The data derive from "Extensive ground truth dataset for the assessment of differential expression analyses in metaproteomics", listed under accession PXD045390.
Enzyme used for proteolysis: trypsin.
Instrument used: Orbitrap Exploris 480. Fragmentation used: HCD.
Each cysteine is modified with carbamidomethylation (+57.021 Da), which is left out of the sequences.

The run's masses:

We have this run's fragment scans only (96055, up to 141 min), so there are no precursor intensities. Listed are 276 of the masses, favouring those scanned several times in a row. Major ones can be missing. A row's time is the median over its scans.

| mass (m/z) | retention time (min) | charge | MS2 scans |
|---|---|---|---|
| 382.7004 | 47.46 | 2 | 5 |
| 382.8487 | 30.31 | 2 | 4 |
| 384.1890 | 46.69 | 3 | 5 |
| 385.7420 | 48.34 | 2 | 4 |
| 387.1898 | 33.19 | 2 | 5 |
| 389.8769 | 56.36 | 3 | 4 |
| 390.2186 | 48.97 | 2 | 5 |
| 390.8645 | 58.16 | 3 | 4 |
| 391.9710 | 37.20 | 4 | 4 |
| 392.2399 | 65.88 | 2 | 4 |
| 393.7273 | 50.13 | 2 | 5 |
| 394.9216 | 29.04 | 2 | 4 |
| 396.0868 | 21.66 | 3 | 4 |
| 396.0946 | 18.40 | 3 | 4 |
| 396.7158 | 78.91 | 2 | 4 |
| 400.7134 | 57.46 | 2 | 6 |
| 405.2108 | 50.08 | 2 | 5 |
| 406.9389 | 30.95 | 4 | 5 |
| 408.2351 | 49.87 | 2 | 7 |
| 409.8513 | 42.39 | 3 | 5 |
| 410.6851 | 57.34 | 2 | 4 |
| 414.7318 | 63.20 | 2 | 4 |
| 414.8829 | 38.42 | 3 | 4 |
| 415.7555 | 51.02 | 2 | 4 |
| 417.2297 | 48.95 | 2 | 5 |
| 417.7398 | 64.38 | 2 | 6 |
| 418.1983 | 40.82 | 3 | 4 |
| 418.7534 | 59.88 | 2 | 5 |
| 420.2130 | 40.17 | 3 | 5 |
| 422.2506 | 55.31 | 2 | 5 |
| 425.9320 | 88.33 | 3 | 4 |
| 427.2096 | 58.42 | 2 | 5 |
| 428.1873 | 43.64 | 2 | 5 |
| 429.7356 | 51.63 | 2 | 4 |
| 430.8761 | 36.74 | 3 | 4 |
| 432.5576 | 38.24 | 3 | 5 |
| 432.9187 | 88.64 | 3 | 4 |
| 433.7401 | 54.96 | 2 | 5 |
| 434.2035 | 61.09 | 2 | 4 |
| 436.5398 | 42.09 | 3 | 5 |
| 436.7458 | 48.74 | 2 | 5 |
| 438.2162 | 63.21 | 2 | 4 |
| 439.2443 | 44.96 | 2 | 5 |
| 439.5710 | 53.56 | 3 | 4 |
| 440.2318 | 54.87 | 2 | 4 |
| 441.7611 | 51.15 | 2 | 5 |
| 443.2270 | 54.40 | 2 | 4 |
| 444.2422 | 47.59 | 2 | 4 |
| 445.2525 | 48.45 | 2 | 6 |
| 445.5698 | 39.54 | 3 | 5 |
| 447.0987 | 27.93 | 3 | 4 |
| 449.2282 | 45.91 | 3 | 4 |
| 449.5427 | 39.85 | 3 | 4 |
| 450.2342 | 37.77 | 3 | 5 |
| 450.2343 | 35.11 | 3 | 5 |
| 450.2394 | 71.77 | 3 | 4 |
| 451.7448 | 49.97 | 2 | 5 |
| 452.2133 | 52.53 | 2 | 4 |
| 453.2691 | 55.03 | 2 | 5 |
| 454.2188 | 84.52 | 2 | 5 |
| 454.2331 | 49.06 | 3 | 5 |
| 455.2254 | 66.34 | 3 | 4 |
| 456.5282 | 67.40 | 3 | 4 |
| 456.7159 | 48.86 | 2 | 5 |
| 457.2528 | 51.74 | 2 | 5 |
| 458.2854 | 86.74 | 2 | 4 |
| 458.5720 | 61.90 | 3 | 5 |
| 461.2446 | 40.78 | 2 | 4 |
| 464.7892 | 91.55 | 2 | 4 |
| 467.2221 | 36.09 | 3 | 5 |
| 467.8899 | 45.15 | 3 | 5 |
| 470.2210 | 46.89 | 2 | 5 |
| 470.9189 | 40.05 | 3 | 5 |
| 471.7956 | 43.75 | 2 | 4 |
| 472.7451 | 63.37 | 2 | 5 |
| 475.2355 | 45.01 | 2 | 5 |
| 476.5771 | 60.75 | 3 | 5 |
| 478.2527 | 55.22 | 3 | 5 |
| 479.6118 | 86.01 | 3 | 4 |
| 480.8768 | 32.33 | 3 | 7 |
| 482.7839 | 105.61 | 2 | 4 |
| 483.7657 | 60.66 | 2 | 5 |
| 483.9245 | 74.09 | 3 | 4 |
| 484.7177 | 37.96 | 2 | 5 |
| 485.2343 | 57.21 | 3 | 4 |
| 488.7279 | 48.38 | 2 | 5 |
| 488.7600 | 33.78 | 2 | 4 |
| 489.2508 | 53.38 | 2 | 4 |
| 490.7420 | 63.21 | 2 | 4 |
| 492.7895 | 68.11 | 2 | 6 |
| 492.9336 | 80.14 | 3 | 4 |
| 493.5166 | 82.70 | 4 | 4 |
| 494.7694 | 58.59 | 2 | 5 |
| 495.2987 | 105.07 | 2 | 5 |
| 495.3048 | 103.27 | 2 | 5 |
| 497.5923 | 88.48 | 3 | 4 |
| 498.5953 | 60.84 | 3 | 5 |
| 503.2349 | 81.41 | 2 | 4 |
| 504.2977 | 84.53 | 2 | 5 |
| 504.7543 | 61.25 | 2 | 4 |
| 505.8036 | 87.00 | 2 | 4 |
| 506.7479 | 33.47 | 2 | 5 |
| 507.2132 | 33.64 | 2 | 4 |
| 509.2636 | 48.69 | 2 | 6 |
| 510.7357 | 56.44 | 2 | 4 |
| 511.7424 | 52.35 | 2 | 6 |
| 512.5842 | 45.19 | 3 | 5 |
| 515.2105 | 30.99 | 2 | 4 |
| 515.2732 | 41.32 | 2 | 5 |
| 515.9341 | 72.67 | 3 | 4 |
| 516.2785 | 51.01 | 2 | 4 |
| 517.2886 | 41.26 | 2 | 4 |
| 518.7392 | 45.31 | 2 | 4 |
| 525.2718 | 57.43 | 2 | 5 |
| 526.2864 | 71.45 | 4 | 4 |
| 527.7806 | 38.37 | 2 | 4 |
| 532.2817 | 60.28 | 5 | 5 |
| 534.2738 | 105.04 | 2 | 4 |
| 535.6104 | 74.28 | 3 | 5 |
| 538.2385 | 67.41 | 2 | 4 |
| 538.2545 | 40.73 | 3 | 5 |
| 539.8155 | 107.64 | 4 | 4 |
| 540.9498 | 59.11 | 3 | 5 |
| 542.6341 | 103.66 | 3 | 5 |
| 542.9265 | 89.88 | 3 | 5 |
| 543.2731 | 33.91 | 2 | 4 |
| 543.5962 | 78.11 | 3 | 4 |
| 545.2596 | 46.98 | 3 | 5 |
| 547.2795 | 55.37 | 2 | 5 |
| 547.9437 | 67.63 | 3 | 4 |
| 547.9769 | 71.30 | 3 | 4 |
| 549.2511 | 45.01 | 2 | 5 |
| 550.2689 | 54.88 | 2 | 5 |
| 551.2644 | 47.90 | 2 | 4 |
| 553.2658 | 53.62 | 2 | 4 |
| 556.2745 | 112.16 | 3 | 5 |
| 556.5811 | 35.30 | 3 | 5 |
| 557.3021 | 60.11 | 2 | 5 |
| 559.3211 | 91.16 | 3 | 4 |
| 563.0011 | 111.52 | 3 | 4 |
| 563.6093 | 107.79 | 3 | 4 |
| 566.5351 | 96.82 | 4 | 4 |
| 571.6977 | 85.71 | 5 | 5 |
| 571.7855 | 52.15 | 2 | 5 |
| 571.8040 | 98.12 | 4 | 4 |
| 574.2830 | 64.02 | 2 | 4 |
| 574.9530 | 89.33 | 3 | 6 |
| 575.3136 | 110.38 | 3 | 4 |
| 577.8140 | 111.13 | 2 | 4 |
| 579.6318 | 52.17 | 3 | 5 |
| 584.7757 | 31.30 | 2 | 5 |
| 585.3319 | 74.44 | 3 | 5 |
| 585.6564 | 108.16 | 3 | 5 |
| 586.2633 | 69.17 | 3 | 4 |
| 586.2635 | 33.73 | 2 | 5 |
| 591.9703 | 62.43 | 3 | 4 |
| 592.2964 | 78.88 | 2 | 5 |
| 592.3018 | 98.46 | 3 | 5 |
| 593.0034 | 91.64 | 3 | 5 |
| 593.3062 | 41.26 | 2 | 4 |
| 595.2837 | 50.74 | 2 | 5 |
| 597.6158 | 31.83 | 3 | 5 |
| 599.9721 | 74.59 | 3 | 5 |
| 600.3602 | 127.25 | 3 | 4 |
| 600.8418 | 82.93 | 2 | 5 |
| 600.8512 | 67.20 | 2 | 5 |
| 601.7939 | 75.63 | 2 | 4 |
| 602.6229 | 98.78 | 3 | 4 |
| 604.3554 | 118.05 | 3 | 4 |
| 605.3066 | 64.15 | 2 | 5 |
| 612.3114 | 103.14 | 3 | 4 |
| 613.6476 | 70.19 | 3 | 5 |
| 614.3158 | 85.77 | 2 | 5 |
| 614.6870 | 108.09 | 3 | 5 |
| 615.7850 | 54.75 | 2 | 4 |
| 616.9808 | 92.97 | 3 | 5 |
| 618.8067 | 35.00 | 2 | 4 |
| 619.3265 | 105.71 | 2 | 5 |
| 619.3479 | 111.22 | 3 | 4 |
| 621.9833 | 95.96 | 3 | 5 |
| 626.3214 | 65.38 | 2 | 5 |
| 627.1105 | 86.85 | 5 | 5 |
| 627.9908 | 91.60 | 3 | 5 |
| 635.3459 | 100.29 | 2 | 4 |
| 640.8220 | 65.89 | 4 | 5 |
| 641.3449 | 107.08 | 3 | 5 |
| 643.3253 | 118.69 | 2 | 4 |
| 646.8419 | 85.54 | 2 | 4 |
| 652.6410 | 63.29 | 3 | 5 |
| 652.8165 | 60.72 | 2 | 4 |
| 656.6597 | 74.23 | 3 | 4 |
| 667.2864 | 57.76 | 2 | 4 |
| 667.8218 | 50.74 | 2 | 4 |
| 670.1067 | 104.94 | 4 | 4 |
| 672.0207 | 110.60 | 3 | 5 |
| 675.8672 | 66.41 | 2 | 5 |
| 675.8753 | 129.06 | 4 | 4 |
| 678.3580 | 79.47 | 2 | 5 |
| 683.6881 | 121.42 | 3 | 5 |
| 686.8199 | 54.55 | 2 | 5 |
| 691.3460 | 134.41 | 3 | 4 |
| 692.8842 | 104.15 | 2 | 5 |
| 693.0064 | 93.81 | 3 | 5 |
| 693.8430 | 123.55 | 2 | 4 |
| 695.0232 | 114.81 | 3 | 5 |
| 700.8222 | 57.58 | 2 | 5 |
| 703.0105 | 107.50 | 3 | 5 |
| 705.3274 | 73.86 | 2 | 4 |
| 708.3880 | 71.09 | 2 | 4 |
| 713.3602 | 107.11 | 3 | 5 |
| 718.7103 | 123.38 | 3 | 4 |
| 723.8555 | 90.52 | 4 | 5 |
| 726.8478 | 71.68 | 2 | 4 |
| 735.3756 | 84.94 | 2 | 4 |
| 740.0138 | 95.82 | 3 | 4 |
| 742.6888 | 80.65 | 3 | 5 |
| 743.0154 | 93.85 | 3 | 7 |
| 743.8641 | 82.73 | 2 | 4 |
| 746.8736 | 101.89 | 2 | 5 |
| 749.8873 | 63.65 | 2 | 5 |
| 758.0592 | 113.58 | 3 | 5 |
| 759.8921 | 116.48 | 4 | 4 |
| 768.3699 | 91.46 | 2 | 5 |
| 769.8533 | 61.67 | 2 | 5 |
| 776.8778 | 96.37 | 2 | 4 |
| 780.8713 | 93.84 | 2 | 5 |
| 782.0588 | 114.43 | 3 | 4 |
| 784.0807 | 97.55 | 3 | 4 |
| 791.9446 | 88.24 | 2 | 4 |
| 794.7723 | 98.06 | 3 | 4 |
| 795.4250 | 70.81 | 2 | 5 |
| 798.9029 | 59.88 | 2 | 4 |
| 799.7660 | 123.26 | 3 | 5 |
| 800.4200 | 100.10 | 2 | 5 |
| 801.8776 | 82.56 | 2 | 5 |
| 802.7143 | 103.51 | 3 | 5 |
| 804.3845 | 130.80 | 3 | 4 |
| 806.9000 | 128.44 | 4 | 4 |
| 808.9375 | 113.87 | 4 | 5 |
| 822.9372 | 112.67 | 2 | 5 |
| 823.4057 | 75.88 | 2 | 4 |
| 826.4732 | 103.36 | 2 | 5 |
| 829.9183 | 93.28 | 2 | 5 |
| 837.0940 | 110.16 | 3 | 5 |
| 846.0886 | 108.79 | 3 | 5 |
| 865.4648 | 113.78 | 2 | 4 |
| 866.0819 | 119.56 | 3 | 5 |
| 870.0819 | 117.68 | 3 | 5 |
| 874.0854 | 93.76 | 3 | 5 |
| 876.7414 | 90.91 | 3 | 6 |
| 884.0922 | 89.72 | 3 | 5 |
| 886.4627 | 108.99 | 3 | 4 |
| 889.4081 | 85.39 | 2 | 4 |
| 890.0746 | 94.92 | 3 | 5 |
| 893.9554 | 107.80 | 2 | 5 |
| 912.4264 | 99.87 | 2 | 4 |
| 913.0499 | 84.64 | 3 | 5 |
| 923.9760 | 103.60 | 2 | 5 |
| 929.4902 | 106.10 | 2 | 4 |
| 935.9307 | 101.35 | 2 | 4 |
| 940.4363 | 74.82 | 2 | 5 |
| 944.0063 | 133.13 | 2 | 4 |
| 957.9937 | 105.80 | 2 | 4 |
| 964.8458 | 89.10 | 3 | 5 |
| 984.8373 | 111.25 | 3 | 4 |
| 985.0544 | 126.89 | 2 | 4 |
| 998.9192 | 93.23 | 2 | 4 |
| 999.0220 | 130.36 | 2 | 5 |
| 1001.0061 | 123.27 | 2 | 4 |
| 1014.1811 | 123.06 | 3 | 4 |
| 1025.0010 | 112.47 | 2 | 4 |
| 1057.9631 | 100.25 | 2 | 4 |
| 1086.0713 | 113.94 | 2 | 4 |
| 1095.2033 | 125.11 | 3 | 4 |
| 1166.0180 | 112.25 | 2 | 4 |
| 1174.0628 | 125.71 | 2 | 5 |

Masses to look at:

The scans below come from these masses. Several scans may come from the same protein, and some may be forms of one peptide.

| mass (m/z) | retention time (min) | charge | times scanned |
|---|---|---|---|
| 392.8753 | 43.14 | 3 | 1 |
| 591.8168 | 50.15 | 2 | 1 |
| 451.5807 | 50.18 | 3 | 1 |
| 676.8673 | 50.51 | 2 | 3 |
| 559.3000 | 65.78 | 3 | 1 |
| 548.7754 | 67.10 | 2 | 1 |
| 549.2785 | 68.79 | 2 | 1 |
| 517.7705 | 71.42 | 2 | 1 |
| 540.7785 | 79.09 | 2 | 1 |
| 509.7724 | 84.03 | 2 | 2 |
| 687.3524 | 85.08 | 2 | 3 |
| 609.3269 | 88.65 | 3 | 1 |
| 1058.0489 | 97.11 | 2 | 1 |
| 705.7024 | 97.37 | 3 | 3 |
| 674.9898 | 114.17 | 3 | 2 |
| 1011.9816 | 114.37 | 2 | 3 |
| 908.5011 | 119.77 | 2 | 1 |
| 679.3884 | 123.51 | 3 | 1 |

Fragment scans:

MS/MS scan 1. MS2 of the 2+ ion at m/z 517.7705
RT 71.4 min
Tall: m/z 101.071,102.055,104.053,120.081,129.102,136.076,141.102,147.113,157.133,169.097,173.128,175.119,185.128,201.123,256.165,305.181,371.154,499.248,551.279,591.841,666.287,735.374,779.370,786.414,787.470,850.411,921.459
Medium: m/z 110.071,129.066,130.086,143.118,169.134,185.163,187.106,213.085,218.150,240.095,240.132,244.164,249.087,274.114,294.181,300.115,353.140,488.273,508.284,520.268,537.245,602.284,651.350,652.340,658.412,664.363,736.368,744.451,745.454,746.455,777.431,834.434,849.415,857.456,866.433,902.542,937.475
Fragment matches: 157.133: a_2 | 185.128: b_2 | 129.102: y_1-H2O | 147.113: y_1 | 850.411: y_7 | 921.459: y_8 | 666.287: y_5 | 104.053: Imm-M | 256.165: b_3 | 786.414: y_7-CH4SO | 779.370: y_6 | 102.055: Imm-E | 130.086: y_1-NH3 | 537.245: y_4
First choice: LAAIEGM(ox)WK
Estimated confidence: confident, 99%

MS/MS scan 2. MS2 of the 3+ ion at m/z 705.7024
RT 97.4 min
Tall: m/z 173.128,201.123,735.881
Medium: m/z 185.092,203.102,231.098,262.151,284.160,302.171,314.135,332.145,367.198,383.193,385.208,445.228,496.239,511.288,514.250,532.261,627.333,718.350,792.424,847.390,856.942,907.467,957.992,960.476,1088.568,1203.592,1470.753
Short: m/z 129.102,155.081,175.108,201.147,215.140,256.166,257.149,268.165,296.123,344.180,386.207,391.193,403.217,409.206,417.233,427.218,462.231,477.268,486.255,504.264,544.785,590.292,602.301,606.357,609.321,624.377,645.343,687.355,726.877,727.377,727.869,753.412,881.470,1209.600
Fragment matches: 735.881: y_13++ | 173.128: a_2 | 201.123: b_2 | 332.145: int(TTE) | 792.424: y_14++ | 314.135: int(TTE-H2O) | 957.992: y_17++ | 514.250: b_5-H2O | 960.476: y_8 | 302.171: b_3 | 847.390: y_7 | 1470.753: y_13 | 262.151: y_2 | 383.193: int(PGID) | 907.467: y_16++ | 385.208: b_4-H2O | 185.092: int(TT-H2O) | 718.350: y_6 | 231.098: int(TE) | 532.261: b_5 | 627.333: b_6-H2O | 1088.568: y_9 | 1203.592: y_10 | 445.228: int(LTTE) | 856.942: y_15++ | 284.160: b_3-H2O | 511.288: int(PGIDK) | 203.102: int(TT) | 687.355: y_12++ | 645.343: b_6 | 462.231: y_4 | 215.140: int(LT) | 590.292: y_5 | 155.081: int(PG) | 344.180: int(TEI) | 391.193: y_3 | 175.108: int(TT-CO) | 486.255: int(DKLE) | 268.165: int(IPG) | 602.301: y_10++ | 544.785: y_9++ | 504.264: a_5 | 726.877: y_13-H2O++ | 403.217: b_4
First choice: SLTTEIPGIDKLEQQAESR
Estimated confidence: confident, 99%

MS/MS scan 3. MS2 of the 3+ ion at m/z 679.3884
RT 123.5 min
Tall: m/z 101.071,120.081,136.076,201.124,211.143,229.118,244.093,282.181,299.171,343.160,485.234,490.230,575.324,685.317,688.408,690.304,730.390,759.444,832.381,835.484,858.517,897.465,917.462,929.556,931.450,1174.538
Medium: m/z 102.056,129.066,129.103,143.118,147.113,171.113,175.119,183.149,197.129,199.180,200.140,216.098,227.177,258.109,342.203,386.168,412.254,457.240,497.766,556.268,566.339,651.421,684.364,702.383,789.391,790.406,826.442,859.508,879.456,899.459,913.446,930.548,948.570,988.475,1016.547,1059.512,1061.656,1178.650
Fragment matches: 759.444: y_7 | 897.465: b_10 | 575.324: y_5 | 929.556: y_9 | 688.408: y_6 | 858.517: y_8 | 1178.650: b_13 | 147.113: y_1 | 826.442: b_9 | 129.103: y_1-H2O | 879.456: b_10-H2O | 102.056: Imm-E
First choice: GPASVTELAAPLAVALPTVMK
Estimated confidence: fairly confident, 90%

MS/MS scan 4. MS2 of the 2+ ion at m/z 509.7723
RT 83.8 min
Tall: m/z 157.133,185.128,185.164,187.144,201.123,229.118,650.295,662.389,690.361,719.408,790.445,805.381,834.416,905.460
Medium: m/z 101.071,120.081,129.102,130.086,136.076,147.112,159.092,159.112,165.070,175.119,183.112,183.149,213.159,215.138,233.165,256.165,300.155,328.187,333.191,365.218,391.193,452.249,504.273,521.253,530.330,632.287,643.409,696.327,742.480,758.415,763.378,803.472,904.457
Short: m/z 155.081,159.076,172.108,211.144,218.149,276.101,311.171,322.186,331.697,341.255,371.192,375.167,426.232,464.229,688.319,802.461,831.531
Against scan 1, the neutral mass is about 16.00 Da lighter. The peaks in common include scan 1's b_2, b_3 and y_1. Shifted by that mass: scan 1's y_4 to 521.253, y_5 to 650.295, y_6 to 763.378, y_7 to 834.416, y_8 to 905.460.
Fragment matches: 157.133: a_2 | 834.416: y_7 | 905.460: y_8 | 185.128: b_2 | 650.295: y_5 | 763.378: y_6 | 256.165: b_3 | 147.112: y_1 | 333.191: y_2 | 521.253: y_4 | 129.102: y_1-H2O | 130.086: y_1-NH3 | 159.092: Imm-W | 632.287: y_5-H2O | 300.155: int(IEG) | 371.192: int(AIEG) | 464.229: y_3
First choice: LAAIEGMWK
Estimated confidence: confident, 99%
Apparently also in the isolation window: IVDWLSER [z=2] - 175.119: y_1 | 213.159: b_2 | 328.187: b_3 | 391.193: y_3 | 504.273: y_4 | 805.381: y_6 | 904.457: y_7

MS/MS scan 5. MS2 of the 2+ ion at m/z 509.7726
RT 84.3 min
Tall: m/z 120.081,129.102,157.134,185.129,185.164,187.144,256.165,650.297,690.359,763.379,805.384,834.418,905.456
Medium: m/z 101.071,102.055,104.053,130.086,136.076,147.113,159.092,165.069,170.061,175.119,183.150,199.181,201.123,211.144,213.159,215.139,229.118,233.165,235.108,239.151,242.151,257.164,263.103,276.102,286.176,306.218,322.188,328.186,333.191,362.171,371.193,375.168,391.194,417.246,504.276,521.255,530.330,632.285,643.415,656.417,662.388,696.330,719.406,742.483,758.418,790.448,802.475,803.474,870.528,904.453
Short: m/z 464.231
The same precursor as scan 4 and at about the same time. Shared peaks include scan 4's y_1, y_2, y_3, y_4, y_5, y_6, y_7 and y_8.
Fragment matches: 157.134: a_2 | 834.418: y_7 | 185.129: b_2 | 905.456: y_8 | 650.297: y_5 | 129.102: y_1-H2O | 763.379: y_6 | 256.165: b_3 | 333.191: y_2 | 521.255: y_4 | 147.113: y_1 | 159.092: Imm-W | 130.086: y_1-NH3 | 104.053: Imm-M | 102.055: Imm-E | 632.285: y_5-H2O | 371.193: int(AIEG) | 464.231: y_3
First choice: LAAIEGMWK
Estimated confidence: confident, 99%
Apparently also in the isolation window: M(ox)QVILLER [z=2] - 175.119: y_1 | 276.102: b_2 | 375.168: b_3 | 417.246: y_3 | 530.330: y_4 | 643.415: y_5 | 742.483: y_6

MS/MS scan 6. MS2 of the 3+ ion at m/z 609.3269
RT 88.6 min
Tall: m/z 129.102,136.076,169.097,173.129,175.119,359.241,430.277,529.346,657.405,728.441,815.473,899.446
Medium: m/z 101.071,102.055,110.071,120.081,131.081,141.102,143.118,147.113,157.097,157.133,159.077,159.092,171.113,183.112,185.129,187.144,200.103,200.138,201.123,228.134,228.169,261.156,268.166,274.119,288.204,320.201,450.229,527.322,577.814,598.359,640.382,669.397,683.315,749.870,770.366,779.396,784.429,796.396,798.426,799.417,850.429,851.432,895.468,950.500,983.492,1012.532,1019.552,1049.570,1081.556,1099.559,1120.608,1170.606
Fragment matches: no assignments
First choice: not identified

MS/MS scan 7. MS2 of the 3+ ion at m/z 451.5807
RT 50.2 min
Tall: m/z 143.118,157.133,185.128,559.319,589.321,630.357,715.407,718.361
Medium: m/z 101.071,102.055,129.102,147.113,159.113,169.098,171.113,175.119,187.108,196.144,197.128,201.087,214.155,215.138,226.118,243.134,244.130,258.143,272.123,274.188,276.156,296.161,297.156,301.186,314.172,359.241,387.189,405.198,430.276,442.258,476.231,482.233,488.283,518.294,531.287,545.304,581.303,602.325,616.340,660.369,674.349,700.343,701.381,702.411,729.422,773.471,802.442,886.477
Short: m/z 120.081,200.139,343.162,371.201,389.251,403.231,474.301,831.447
Fragment matches: 143.118: a_2 | 175.119: y_1 | 531.287: y_4 | 171.113: b_2 | 602.325: y_5 | 101.071: Imm-Q | 102.055: Imm-E | 886.477: y_8 | 274.188: y_2 | 403.231: y_3
First choice: AVPAQGQVAQEVR
Estimated confidence: fairly confident, 90%
Apparently also in the isolation window: ALEIAEEK [z=2] - 147.113: y_1 | 185.128: b_2 | 276.156: y_2 | 314.172: b_3 | 405.198: y_3 | 476.231: y_4 | 589.321: y_5 | 718.361: y_6 | 831.447: y_7

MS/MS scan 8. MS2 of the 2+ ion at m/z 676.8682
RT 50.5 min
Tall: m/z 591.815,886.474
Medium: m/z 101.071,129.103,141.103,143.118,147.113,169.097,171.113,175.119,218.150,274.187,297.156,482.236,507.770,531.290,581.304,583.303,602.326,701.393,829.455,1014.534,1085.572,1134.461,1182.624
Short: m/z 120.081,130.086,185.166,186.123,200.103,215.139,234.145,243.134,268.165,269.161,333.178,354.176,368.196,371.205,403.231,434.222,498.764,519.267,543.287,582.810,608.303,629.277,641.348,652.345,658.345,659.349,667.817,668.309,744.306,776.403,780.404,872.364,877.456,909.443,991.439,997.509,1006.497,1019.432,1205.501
The same neutral mass as scan 7, in a different charge state and at about the same time. Shared peaks include scan 7's b_2, y_1, y_2, y_3, y_4, y_5 and y_8.
Fragment matches: 591.815: y_11++ | 886.474: y_8 | 1014.534: y_9 | 1182.624: y_11 | 602.326: y_5 | 297.156: int(PAQ) | 169.097: int(PA) | 143.118: a_2 | 1085.572: y_10 | 701.393: y_6 | 141.103: int(PA-CO) | 583.303: y_11-NH3++ | 829.455: y_7 | 175.119: y_1 | 171.113: b_2 | 274.187: y_2 | 101.071: Imm-Q | 507.770: y_9++ | 531.290: y_4 | 581.304: int(PAQGQV) | 482.236: int(PAQGQ) | 403.231: y_3 | 997.509: y_9-NH3 | 498.764: y_9-H2O++ | 354.176: int(PAQG) | 652.345: b_7 | 582.810: y_11-H2O++ | 200.103: int(AQ) | 268.165: b_3 | 543.287: y_10++ | 641.348: y_12++
First choice: AVPAQGQVAQEVR
Estimated confidence: confident, 99%
Apparently also in the isolation window: RGNWDDQFDAK [z=2] - 147.113: y_1 | 218.150: y_2 | 333.178: y_3 | 608.303: y_5 | 629.277: b_5 | 744.306: b_6 | 872.364: b_7 | 1019.432: b_8 | 1134.461: b_9 | 1205.501: b_10

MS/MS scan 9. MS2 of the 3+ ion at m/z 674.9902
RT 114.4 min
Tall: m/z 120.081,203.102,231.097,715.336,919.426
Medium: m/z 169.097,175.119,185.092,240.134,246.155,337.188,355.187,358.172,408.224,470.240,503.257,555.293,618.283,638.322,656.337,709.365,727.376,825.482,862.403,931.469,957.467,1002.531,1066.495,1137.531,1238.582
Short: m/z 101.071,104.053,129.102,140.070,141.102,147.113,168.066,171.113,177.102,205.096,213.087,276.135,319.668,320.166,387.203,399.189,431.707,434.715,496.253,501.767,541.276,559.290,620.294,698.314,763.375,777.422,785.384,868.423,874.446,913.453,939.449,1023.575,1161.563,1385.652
Fragment matches: 120.081: Imm-F | 715.336: y_6 | 919.426: y_8 | 231.097: b_2 | 203.102: a_2 | 1066.495: y_9 | 358.172: y_6++ | 862.403: y_7 | 503.257: y_4 | 169.097: int(PA) | 1137.531: y_10 | 240.134: int(APA) | 618.283: y_5 | 555.293: int(PAPAAF) | 246.155: y_2 | 408.224: int(PAPAA) | 1238.582: y_11 | 957.467: b_10 | 175.119: y_1 | 337.188: int(PAPA) | 387.203: int(PAAF) | 785.384: b_8 | 431.707: y_7++ | 205.096: int(FG) | 213.087: b_2-H2O | 939.449: b_10-H2O | 141.102: int(PA-CO) | 559.290: int(PAAFTA) | 177.102: int(FG-CO) | 101.071: Imm-Q | 1385.652: y_12 | 399.189: b_4 | 1161.563: b_12 | 698.314: y_6-NH3 | 276.135: int(AFG) | 868.423: b_9-H2O
First choice: TEPAPAAFTAFGFPDQEAR
Estimated confidence: confident, 99%

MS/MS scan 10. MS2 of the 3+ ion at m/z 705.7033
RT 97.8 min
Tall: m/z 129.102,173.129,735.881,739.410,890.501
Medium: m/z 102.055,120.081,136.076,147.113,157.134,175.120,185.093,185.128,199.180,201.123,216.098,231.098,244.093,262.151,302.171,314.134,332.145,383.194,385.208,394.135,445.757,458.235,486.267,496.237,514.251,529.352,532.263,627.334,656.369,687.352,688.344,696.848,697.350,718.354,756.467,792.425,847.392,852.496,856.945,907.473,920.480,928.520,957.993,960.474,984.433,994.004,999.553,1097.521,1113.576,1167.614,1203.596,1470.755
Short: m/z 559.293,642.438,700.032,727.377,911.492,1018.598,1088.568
Same precursor as scan 2 and at about the same time. Recurring here: that scan's y_10, y_12++, y_13, y_13++, y_14++, y_15++, y_16++ and y_17++.
Fragment matches: 735.881: y_13++ | 173.129: a_2 | 201.123: b_2 | 957.993: y_17++ | 792.425: y_14++ | 907.473: y_16++ | 175.120: y_1 | 514.251: b_5-H2O | 332.145: int(TTE) | 314.134: int(TTE-H2O) | 1470.755: y_13 | 847.392: y_7 | 687.352: y_12++ | 856.945: y_15++ | 960.474: y_8 | 231.098: int(TE) | 302.171: b_3 | 1203.596: y_10 | 262.151: y_2 | 532.263: b_5 | 385.208: b_4-H2O | 627.334: b_6-H2O | 718.354: y_6 | 383.194: int(PGID) | 102.055: Imm-E | 1088.568: y_9 | 700.032: precursor-NH3+++
First choice: SLTTEIPGIDKLEQQAESR
Estimated confidence: confident, 99%

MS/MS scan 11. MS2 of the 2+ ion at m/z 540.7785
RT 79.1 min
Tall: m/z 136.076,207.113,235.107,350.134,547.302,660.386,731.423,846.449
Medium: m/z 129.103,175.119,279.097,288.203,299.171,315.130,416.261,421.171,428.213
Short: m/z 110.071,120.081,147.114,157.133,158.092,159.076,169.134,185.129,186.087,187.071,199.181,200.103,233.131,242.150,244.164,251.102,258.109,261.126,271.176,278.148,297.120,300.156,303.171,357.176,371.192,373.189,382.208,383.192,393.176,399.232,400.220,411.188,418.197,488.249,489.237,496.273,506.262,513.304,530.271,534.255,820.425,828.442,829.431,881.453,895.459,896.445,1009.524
Fragment matches: 846.449: y_7 | 207.113: a_2 | 136.076: Imm-Y | 547.302: y_4 | 731.423: y_6 | 660.386: y_5 | 350.134: b_3 | 235.107: b_2 | 279.097: int(YD) | 416.261: y_3 | 175.119: y_1 | 421.171: b_4 | 288.203: y_2 | 300.156: int(DAL) | 185.129: int(AL) | 157.133: int(AL-CO) | 393.176: a_4 | 271.176: y_2-NH3 | 251.102: int(YD-CO) | 187.071: int(DA) | 530.271: y_4-NH3 | 159.076: int(DA-CO) | 828.442: y_7-H2O | 829.431: y_7-NH3 | 506.262: a_5 | 158.092: y_1-NH3 | 534.255: b_5 | 242.150: int(QI) | 399.232: y_3-NH3 | 373.189: int(LMQ)
First choice: AYDALMQIR
Estimated confidence: confident, 99%

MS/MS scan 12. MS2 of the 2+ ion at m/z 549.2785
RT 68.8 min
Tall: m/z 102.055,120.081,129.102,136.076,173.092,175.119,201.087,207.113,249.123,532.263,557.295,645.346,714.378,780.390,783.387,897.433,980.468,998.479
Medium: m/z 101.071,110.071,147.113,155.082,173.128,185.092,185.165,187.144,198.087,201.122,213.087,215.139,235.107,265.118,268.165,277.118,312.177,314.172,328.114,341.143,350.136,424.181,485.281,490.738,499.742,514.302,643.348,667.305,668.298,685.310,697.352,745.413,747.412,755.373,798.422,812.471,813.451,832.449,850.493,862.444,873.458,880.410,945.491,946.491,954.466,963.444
Fragment matches: no assignments
First choice: no reliable match

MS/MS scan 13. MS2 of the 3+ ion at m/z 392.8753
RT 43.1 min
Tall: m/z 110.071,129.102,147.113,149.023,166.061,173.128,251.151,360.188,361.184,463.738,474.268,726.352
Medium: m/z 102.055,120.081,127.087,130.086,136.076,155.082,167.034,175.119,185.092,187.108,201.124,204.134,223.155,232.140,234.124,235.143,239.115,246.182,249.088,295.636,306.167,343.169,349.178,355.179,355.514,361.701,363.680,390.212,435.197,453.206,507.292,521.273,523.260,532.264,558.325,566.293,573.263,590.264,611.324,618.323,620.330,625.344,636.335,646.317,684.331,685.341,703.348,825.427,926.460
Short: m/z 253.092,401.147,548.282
Fragment matches: 110.071: Imm-H | 173.128: a_2 | 726.352: y_6 | 175.119: y_1 | 363.680: y_6++ | 611.324: y_5 | 201.124: b_2 | 523.260: y_4-NH3 | 306.167: y_5++ | 566.293: b_5 | 548.282: b_5-H2O
First choice: SLHIDADLHR
Estimated confidence: tentative, 45%

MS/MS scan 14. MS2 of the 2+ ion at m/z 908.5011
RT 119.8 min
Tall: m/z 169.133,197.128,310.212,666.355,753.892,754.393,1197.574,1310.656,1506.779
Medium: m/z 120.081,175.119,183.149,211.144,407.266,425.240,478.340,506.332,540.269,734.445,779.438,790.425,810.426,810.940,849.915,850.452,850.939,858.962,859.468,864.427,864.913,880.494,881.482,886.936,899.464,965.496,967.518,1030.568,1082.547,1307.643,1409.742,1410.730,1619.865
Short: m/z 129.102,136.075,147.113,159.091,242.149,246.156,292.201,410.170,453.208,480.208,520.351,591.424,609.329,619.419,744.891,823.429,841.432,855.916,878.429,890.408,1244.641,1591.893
Fragment matches: 197.128: b_2 | 1506.779: y_14 | 169.133: a_2 | 1310.656: y_12 | 754.393: y_14++ isotope | 310.212: b_3 | 1197.574: y_11 | 753.892: y_14++ | 666.355: y_6 | 1619.865: y_15 | 1082.547: y_10 | 967.518: y_9 | 211.144: int(PL) | 407.266: b_4 | 183.149: int(PL-CO) | 175.119: y_1 | 779.438: y_7 | 425.240: int(PVID) | 506.332: b_5 | 850.452: y_16-NH3++ | 880.494: y_8 | 859.468: y_16++ isotope | 858.962: y_16++ | 540.269: int(PVIDD) | 478.340: a_5 | 734.445: b_7 | 292.201: b_3-H2O | 609.329: y_5 | 246.156: y_2 | 744.891: y_14-H2O++ | 619.419: b_6 | 591.424: a_6 | 520.351: int(PLPVI) | 136.075: Imm-Y
First choice: VPLPVIDDSTIGSYLAR
Estimated confidence: confident, 99%

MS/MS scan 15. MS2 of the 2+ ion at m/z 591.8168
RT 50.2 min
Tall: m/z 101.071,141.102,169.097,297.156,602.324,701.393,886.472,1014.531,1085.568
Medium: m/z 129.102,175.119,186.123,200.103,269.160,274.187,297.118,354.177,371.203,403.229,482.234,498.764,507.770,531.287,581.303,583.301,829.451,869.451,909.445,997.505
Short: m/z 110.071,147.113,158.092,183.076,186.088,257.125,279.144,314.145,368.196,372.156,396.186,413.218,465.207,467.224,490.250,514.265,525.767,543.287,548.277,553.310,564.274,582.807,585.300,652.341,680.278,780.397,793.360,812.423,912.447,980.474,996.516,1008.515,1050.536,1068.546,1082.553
Compared with scan 7, the neutral mass is about 170.10 Da lighter. Recurring here: that scan's y_1, y_2, y_3, y_4, y_5 and y_8.
Fragment matches: 886.472: y_8 | 1014.531: y_9 | 602.324: y_5 | 169.097: b_2 | 141.102: a_2 | 701.393: y_6 | 1085.568: y_10 | 297.156: b_3 | 101.071: Imm-Q | 274.187: y_2 | 829.451: y_7 | 498.764: y_9-H2O++ | 531.287: y_4 | 997.505: y_9-NH3 | 175.119: y_1 | 583.301: precursor-NH3++ | 482.234: b_5 | 403.229: y_3 | 581.303: b_6 | 200.103: int(AQ) | 354.177: b_4 | 269.160: a_3 | 507.770: y_9++ | 869.451: y_8-NH3 | 909.445: b_9 | 314.145: int(QGQ) | 186.088: int(QG) | 465.207: b_5-NH3 | 582.807: precursor-H2O++ | 1068.546: y_10-NH3 | 652.341: b_7 | 543.287: y_10++ | 812.423: y_7-NH3 | 553.310: a_6 | 564.274: b_6-NH3 | 585.300: y_5-NH3 | 996.516: y_9-H2O | 158.092: y_1-NH3 | 780.397: b_8 | 1008.515: b_10 | 257.125: int(AQG) | 279.144: b_3-H2O | 514.265: y_4-NH3
First choice: PAQGQVAQEVR
Estimated confidence: confident, 99%

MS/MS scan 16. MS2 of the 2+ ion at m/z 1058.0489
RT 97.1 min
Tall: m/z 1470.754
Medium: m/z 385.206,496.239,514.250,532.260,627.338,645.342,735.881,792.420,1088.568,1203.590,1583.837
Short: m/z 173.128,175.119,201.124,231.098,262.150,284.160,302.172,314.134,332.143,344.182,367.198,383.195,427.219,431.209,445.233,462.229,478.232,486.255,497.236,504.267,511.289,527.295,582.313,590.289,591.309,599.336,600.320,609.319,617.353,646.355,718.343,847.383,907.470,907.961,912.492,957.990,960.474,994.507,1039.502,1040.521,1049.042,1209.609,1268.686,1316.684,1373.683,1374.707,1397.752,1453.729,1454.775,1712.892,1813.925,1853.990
Same neutral mass as scan 2, at another charge and at about the same time. Recurring here: scan 2's y_8, y_9, y_10, y_13, y_13++, y_14++, y_16++ and y_17++.
Fragment matches: 1470.754: y_13 | 514.250: b_5-H2O | 532.260: b_5 | 735.881: y_13++ | 645.342: b_6 | 627.338: b_6-H2O | 1203.590: y_10 | 1583.837: y_14 | 1088.568: y_9 | 792.420: y_14++ | 385.206: b_4-H2O | 1049.042: precursor-H2O++ | 1373.683: y_12 | 262.150: y_2 | 617.353: a_6 | 847.383: y_7 | 332.143: int(TTE) | 718.343: y_6 | 302.172: b_3 | 201.124: b_2 | 1453.729: y_13-NH3 | 957.990: y_17++ | 314.134: int(TTE-H2O) | 1712.892: y_15 | 960.474: y_8 | 504.267: a_5 | 907.470: y_16++ | 511.289: int(PGIDK) | 590.289: y_5 | 486.255: int(DKLE) | 912.492: b_9 | 231.098: int(TE) | 1316.684: y_11 | 175.119: y_1 | 383.195: int(PGID) | 284.160: b_3-H2O | 344.182: int(TEI) | 1813.925: y_16 | 173.128: a_2 | 1397.752: b_13 | 462.229: y_4
First choice: SLTTEIPGIDKLEQQAESR
Estimated confidence: confident, 99%

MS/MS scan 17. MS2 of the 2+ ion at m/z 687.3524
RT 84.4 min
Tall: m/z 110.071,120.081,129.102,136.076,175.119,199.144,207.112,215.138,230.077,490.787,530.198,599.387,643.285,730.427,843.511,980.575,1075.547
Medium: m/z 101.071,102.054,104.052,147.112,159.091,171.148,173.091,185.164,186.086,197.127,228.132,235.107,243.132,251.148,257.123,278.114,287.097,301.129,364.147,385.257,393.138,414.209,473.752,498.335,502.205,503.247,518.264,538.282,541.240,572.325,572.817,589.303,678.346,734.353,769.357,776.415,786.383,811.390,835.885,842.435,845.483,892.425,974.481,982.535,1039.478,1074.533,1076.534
Fragment matches: no assignments
First choice: not identified
Part of the spectrum fits: NDYHIMTLPLR [z=2] - 175.119: y_1 | 230.077: b_2 | 385.257: y_3 | 393.138: b_3 | 530.198: b_4 | 599.387: y_5 | 643.285: b_5 | 730.427: y_6 | 843.511: y_7 | 980.575: y_8

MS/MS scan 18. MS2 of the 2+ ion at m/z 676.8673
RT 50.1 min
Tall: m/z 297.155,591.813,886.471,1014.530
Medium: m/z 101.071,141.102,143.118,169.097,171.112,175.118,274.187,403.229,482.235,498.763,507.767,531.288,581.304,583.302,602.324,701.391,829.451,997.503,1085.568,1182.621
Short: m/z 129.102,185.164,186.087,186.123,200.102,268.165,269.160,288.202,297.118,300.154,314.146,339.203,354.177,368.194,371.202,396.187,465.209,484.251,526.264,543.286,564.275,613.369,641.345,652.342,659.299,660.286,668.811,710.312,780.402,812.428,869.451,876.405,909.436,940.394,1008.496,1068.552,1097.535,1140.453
Same neutral mass as scan 7, in a different charge state and at about the same time. Shared peaks include scan 7's b_2, y_1, y_2, y_3, y_4, y_5 and y_8.
Fragment matches: 591.813: y_11++ | 886.471: y_8 | 297.155: int(PAQ) | 1014.530: y_9 | 143.118: a_2 | 602.324: y_5 | 169.097: int(PA) | 1182.621: y_11 | 701.391: y_6 | 1085.568: y_10 | 141.102: int(PA-CO) | 274.187: y_2 | 583.302: y_11-NH3++ | 175.118: y_1 | 171.112: b_2 | 101.071: Imm-Q | 829.451: y_7 | 531.288: y_4 | 482.235: int(PAQGQ) | 581.304: int(PAQGQV) | 498.763: y_9-H2O++ | 403.229: y_3 | 997.503: y_9-NH3 | 507.767: y_9++ | 354.177: int(PAQG) | 268.165: b_3 | 543.286: y_10++ | 652.342: b_7 | 200.102: int(AQ) | 186.087: int(QG) | 314.146: int(QGQ) | 869.451: y_8-NH3 | 339.203: b_4 | 812.428: y_7-NH3 | 641.345: y_12++
First choice: AVPAQGQVAQEVR
Estimated confidence: confident, 99%

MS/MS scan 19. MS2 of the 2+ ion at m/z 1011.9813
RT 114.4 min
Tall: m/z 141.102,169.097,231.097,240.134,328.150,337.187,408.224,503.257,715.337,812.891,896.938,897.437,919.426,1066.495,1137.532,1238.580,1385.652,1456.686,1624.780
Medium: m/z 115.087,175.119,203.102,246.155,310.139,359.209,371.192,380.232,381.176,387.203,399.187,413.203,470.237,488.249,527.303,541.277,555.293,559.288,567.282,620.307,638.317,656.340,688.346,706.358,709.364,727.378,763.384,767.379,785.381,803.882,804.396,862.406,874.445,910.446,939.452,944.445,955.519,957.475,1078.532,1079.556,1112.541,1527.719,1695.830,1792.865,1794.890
The same neutral mass as scan 9, in a different charge state and at about the same time. Shared peaks include scan 9's y_4, y_6, y_7, y_8, y_9, y_10, y_11 and y_12.
Fragment matches: 1624.780: y_15 | 919.426: y_8 | 715.337: y_6 | 1238.580: y_11 | 1066.495: y_9 | 169.097: int(PA) | 1385.652: y_12 | 1137.532: y_10 | 231.097: b_2 | 897.437: y_17++ isotope | 812.891: y_15++ | 896.938: y_17++ | 240.134: int(APA) | 1456.686: y_13 | 408.224: int(PAPAA) | 141.102: int(PA-CO) | 337.187: int(PAPA) | 503.257: y_4 | 328.150: b_3 | 399.187: b_4 | 862.406: y_7 | 555.293: int(PAPAAF) | 203.102: a_2 | 638.317: b_7 | 387.203: int(PAAF) | 559.288: int(PAAFTA) | 488.249: int(PAAFT) | 246.155: y_2 | 1527.719: y_14 | 1792.865: y_17 | 381.176: b_4-H2O | 175.119: y_1 | 785.381: b_8 | 371.192: a_4 | 620.307: b_7-H2O | 803.882: y_15-H2O++ | 767.379: b_8-H2O | 310.139: b_3-H2O | 957.475: b_10 | 939.452: b_10-H2O | 567.282: b_6
First choice: TEPAPAAFTAFGFPDQEAR
Estimated confidence: confident, 99%

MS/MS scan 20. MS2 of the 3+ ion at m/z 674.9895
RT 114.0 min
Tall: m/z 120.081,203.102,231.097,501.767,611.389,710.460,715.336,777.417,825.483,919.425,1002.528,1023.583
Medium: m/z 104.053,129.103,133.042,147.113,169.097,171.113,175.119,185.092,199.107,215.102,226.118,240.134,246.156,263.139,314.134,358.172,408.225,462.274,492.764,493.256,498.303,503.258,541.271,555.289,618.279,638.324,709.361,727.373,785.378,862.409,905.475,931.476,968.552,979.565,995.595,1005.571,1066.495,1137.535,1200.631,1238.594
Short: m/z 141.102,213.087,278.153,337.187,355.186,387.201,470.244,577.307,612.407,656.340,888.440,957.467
The same neutral mass as scan 19, at another charge and at about the same time. Shared peaks include scan 19's y_1, y_2, y_4, y_6, y_7, y_8, y_9 and y_10.
Fragment matches: 120.081: Imm-F | 715.336: y_6 | 919.425: y_8 | 231.097: b_2 | 203.102: a_2 | 1066.495: y_9 | 358.172: y_6++ | 862.409: y_7 | 503.258: y_4 | 1137.535: y_10 | 408.225: int(PAPAA) | 618.279: y_5 | 240.134: int(APA) | 555.289: int(PAPAAF) | 785.378: b_8 | 175.119: y_1 | 246.156: y_2 | 387.201: int(PAAF) | 957.467: b_10 | 213.087: b_2-H2O | 337.187: int(PAPA)
First choice: TEPAPAAFTAFGFPDQEAR
Estimated confidence: confident, 99%
Apparently also in the isolation window: RLLDIVDPTPQTVDALMK [z=3] - 147.113: y_1 | 278.153: y_2 | 462.274: y_4 | 498.303: b_4 | 611.389: b_5 | 710.460: b_6 | 777.417: y_7 | 825.483: b_7 | 905.475: y_8 | 1002.528: y_9 | 1023.583: b_9 | 1200.631: y_11

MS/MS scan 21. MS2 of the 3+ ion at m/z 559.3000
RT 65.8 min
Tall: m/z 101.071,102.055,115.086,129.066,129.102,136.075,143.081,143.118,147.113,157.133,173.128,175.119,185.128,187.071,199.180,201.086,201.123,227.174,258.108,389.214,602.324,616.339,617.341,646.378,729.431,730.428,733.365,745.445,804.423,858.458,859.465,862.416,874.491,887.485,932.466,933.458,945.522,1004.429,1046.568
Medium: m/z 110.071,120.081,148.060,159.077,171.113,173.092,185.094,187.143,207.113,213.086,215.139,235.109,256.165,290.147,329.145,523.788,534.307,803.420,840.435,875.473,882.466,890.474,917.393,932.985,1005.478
Fragment matches: 102.055: Imm-E | 129.102: y_1-H2O | 1046.568: y_9 | 945.522: y_8 | 147.113: y_1 | 874.491: y_7 | 101.071: a_1 | 745.445: y_6 | 646.378: y_5 | 213.086: b_2-NH3 | 523.788: y_9++
First choice: QTEGTITAEVEELKK
Estimated confidence: fairly confident, 90%

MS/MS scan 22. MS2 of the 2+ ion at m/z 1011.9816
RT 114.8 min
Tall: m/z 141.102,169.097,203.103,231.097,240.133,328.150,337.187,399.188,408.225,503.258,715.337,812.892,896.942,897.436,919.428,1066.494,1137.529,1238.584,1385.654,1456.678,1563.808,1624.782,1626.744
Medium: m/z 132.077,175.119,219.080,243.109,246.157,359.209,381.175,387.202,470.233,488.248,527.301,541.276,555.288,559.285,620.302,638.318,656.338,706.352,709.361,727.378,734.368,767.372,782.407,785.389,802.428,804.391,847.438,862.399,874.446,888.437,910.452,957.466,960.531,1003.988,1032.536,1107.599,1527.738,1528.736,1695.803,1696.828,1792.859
The same neutral mass as scan 9, at another charge and at about the same time. Shared peaks include scan 9's y_4, y_6, y_7, y_8, y_9, y_10, y_11 and y_12.
Fragment matches: 715.337: y_6 | 1624.782: y_15 | 919.428: y_8 | 1238.584: y_11 | 1066.494: y_9 | 1385.654: y_12 | 169.097: int(PA) | 1137.529: y_10 | 231.097: b_2 | 812.892: y_15++ | 897.436: y_17++ isotope | 1456.678: y_13 | 896.942: y_17++ | 141.102: int(PA-CO) | 240.133: int(APA) | 503.258: y_4 | 408.225: int(PAPAA) | 203.103: a_2 | 328.150: b_3 | 337.187: int(PAPA) | 399.188: b_4 | 862.399: y_7 | 559.285: int(PAAFTA) | 638.318: b_7 | 246.157: y_2 | 175.119: y_1 | 387.202: int(PAAF) | 1792.859: y_17 | 1528.736: y_14 isotope | 785.389: b_8 | 488.248: int(PAAFT) | 957.466: b_10 | 1527.738: y_14 | 1695.803: y_16 | 888.437: y_17-NH3++ | 381.175: b_4-H2O | 620.302: b_7-H2O | 804.391: y_15-NH3++ | 767.372: b_8-H2O
First choice: TEPAPAAFTAFGFPDQEAR
Estimated confidence: confident, 99%

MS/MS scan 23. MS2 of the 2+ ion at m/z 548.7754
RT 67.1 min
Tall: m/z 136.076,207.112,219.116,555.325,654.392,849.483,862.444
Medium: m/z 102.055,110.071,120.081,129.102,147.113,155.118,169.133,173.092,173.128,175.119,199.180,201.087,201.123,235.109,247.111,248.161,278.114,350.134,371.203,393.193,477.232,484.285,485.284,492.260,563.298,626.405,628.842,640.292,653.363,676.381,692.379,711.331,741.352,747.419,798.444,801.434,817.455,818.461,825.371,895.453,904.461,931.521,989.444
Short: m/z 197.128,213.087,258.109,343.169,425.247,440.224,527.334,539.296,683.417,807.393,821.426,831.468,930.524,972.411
Compared with scan 11, this peptide measures about 15.99 Da heavier. Shared peaks include that scan's b_2, b_3 and y_1. Moved by the same mass: that scan's y_4 to 563.298, y_5 to 676.381, y_6 to 747.419, y_7 to 862.444.
Fragment matches: 136.076: Imm-Y | 207.112: a_2 | 862.444: y_7 | 798.444: y_7-CH4SO | 175.119: y_1 | 747.419: y_6 | 563.298: y_4 | 350.134: b_3 | 235.109: b_2 | 676.381: y_5 | 683.417: y_6-CH4SO
First choice: AYDALM(ox)QIR
Estimated confidence: confident, 99%
Apparently also in the isolation window: RVDLAVYNAYNDTK [z=3] - 147.113: y_1 | 248.161: y_2 | 371.203: b_3 | 477.232: y_4 | 484.285: b_4 | 555.325: b_5 | 640.292: y_5 | 654.392: b_6 | 711.331: y_6 | 817.455: b_7 | 825.371: y_7

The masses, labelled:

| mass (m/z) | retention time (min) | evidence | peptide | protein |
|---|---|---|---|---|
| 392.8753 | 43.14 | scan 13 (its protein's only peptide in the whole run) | SLHIDADLHR (only a guess) | DUF3408 domain-containing protein (A0A6I0RFQ9), if the peptide is right (rests on one peptide) |
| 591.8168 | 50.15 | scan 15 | PAQGQVAQEVR | Transmembrane cytochrome D ubiquinol oxidase subunit I (Q1M8G4) |
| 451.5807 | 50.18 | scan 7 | AVPAQGQVAQEVR | Transmembrane cytochrome D ubiquinol oxidase subunit I (Q1M8G4) |
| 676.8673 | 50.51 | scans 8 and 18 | AVPAQGQVAQEVR | Transmembrane cytochrome D ubiquinol oxidase subunit I (Q1M8G4) |
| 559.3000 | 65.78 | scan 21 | QTEGTITAEVEELKK | Substrate-binding component of ABC transporter (Q1M791) |
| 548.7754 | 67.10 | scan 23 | AYDALM(ox)QIR | Transmembrane cytochrome D ubiquinol oxidase subunit I (Q1M8G4) |
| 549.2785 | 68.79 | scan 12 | unassigned | - |
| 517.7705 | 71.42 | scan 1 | LAAIEGM(ox)WK | Transmembrane cytochrome D ubiquinol oxidase subunit I (Q1M8G4) |
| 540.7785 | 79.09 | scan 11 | AYDALMQIR | Transmembrane cytochrome D ubiquinol oxidase subunit I (Q1M8G4) |
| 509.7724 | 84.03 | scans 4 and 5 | LAAIEGMWK | Transmembrane cytochrome D ubiquinol oxidase subunit I (Q1M8G4) |
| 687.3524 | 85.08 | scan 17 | unassigned | - |
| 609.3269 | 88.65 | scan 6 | unassigned | - |
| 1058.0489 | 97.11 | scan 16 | SLTTEIPGIDKLEQQAESR | Transmembrane cytochrome D ubiquinol oxidase subunit I (Q1M8G4) |
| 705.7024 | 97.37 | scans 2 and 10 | SLTTEIPGIDKLEQQAESR | Transmembrane cytochrome D ubiquinol oxidase subunit I (Q1M8G4) |
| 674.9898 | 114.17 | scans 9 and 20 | TEPAPAAFTAFGFPDQEAR | Transmembrane cytochrome D ubiquinol oxidase subunit I (Q1M8G4) |
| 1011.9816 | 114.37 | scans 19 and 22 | TEPAPAAFTAFGFPDQEAR | Transmembrane cytochrome D ubiquinol oxidase subunit I (Q1M8G4) |
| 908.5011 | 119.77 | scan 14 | VPLPVIDDSTIGSYLAR | Substrate-binding component of ABC transporter (Q1M791) |
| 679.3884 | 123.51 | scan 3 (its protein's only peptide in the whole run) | GPASVTELAAPLAVALPTVMK | ArsR family transcriptional regulator (Q1MFM5) (rests on one peptide) |

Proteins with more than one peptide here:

- Scans 1, 2, 4, 5, 7, 8, 9, 10, 11, 15, 16, 18, 19, 20, 22 and 23: 6 peptides of Transmembrane cytochrome D ubiquinol oxidase subunit I (pRL90278, Q1M8G4, Rhizobium johnstonii). These scans cover residues 254-281, 300-318 and 325-346 of its 526 residues.
- Scans 14 and 21: 2 peptides of Substrate-binding component of ABC transporter (pRL100415, Q1M791, Rhizobium johnstonii). These scans cover residues 65-79 and 315-331 of its 357 residues.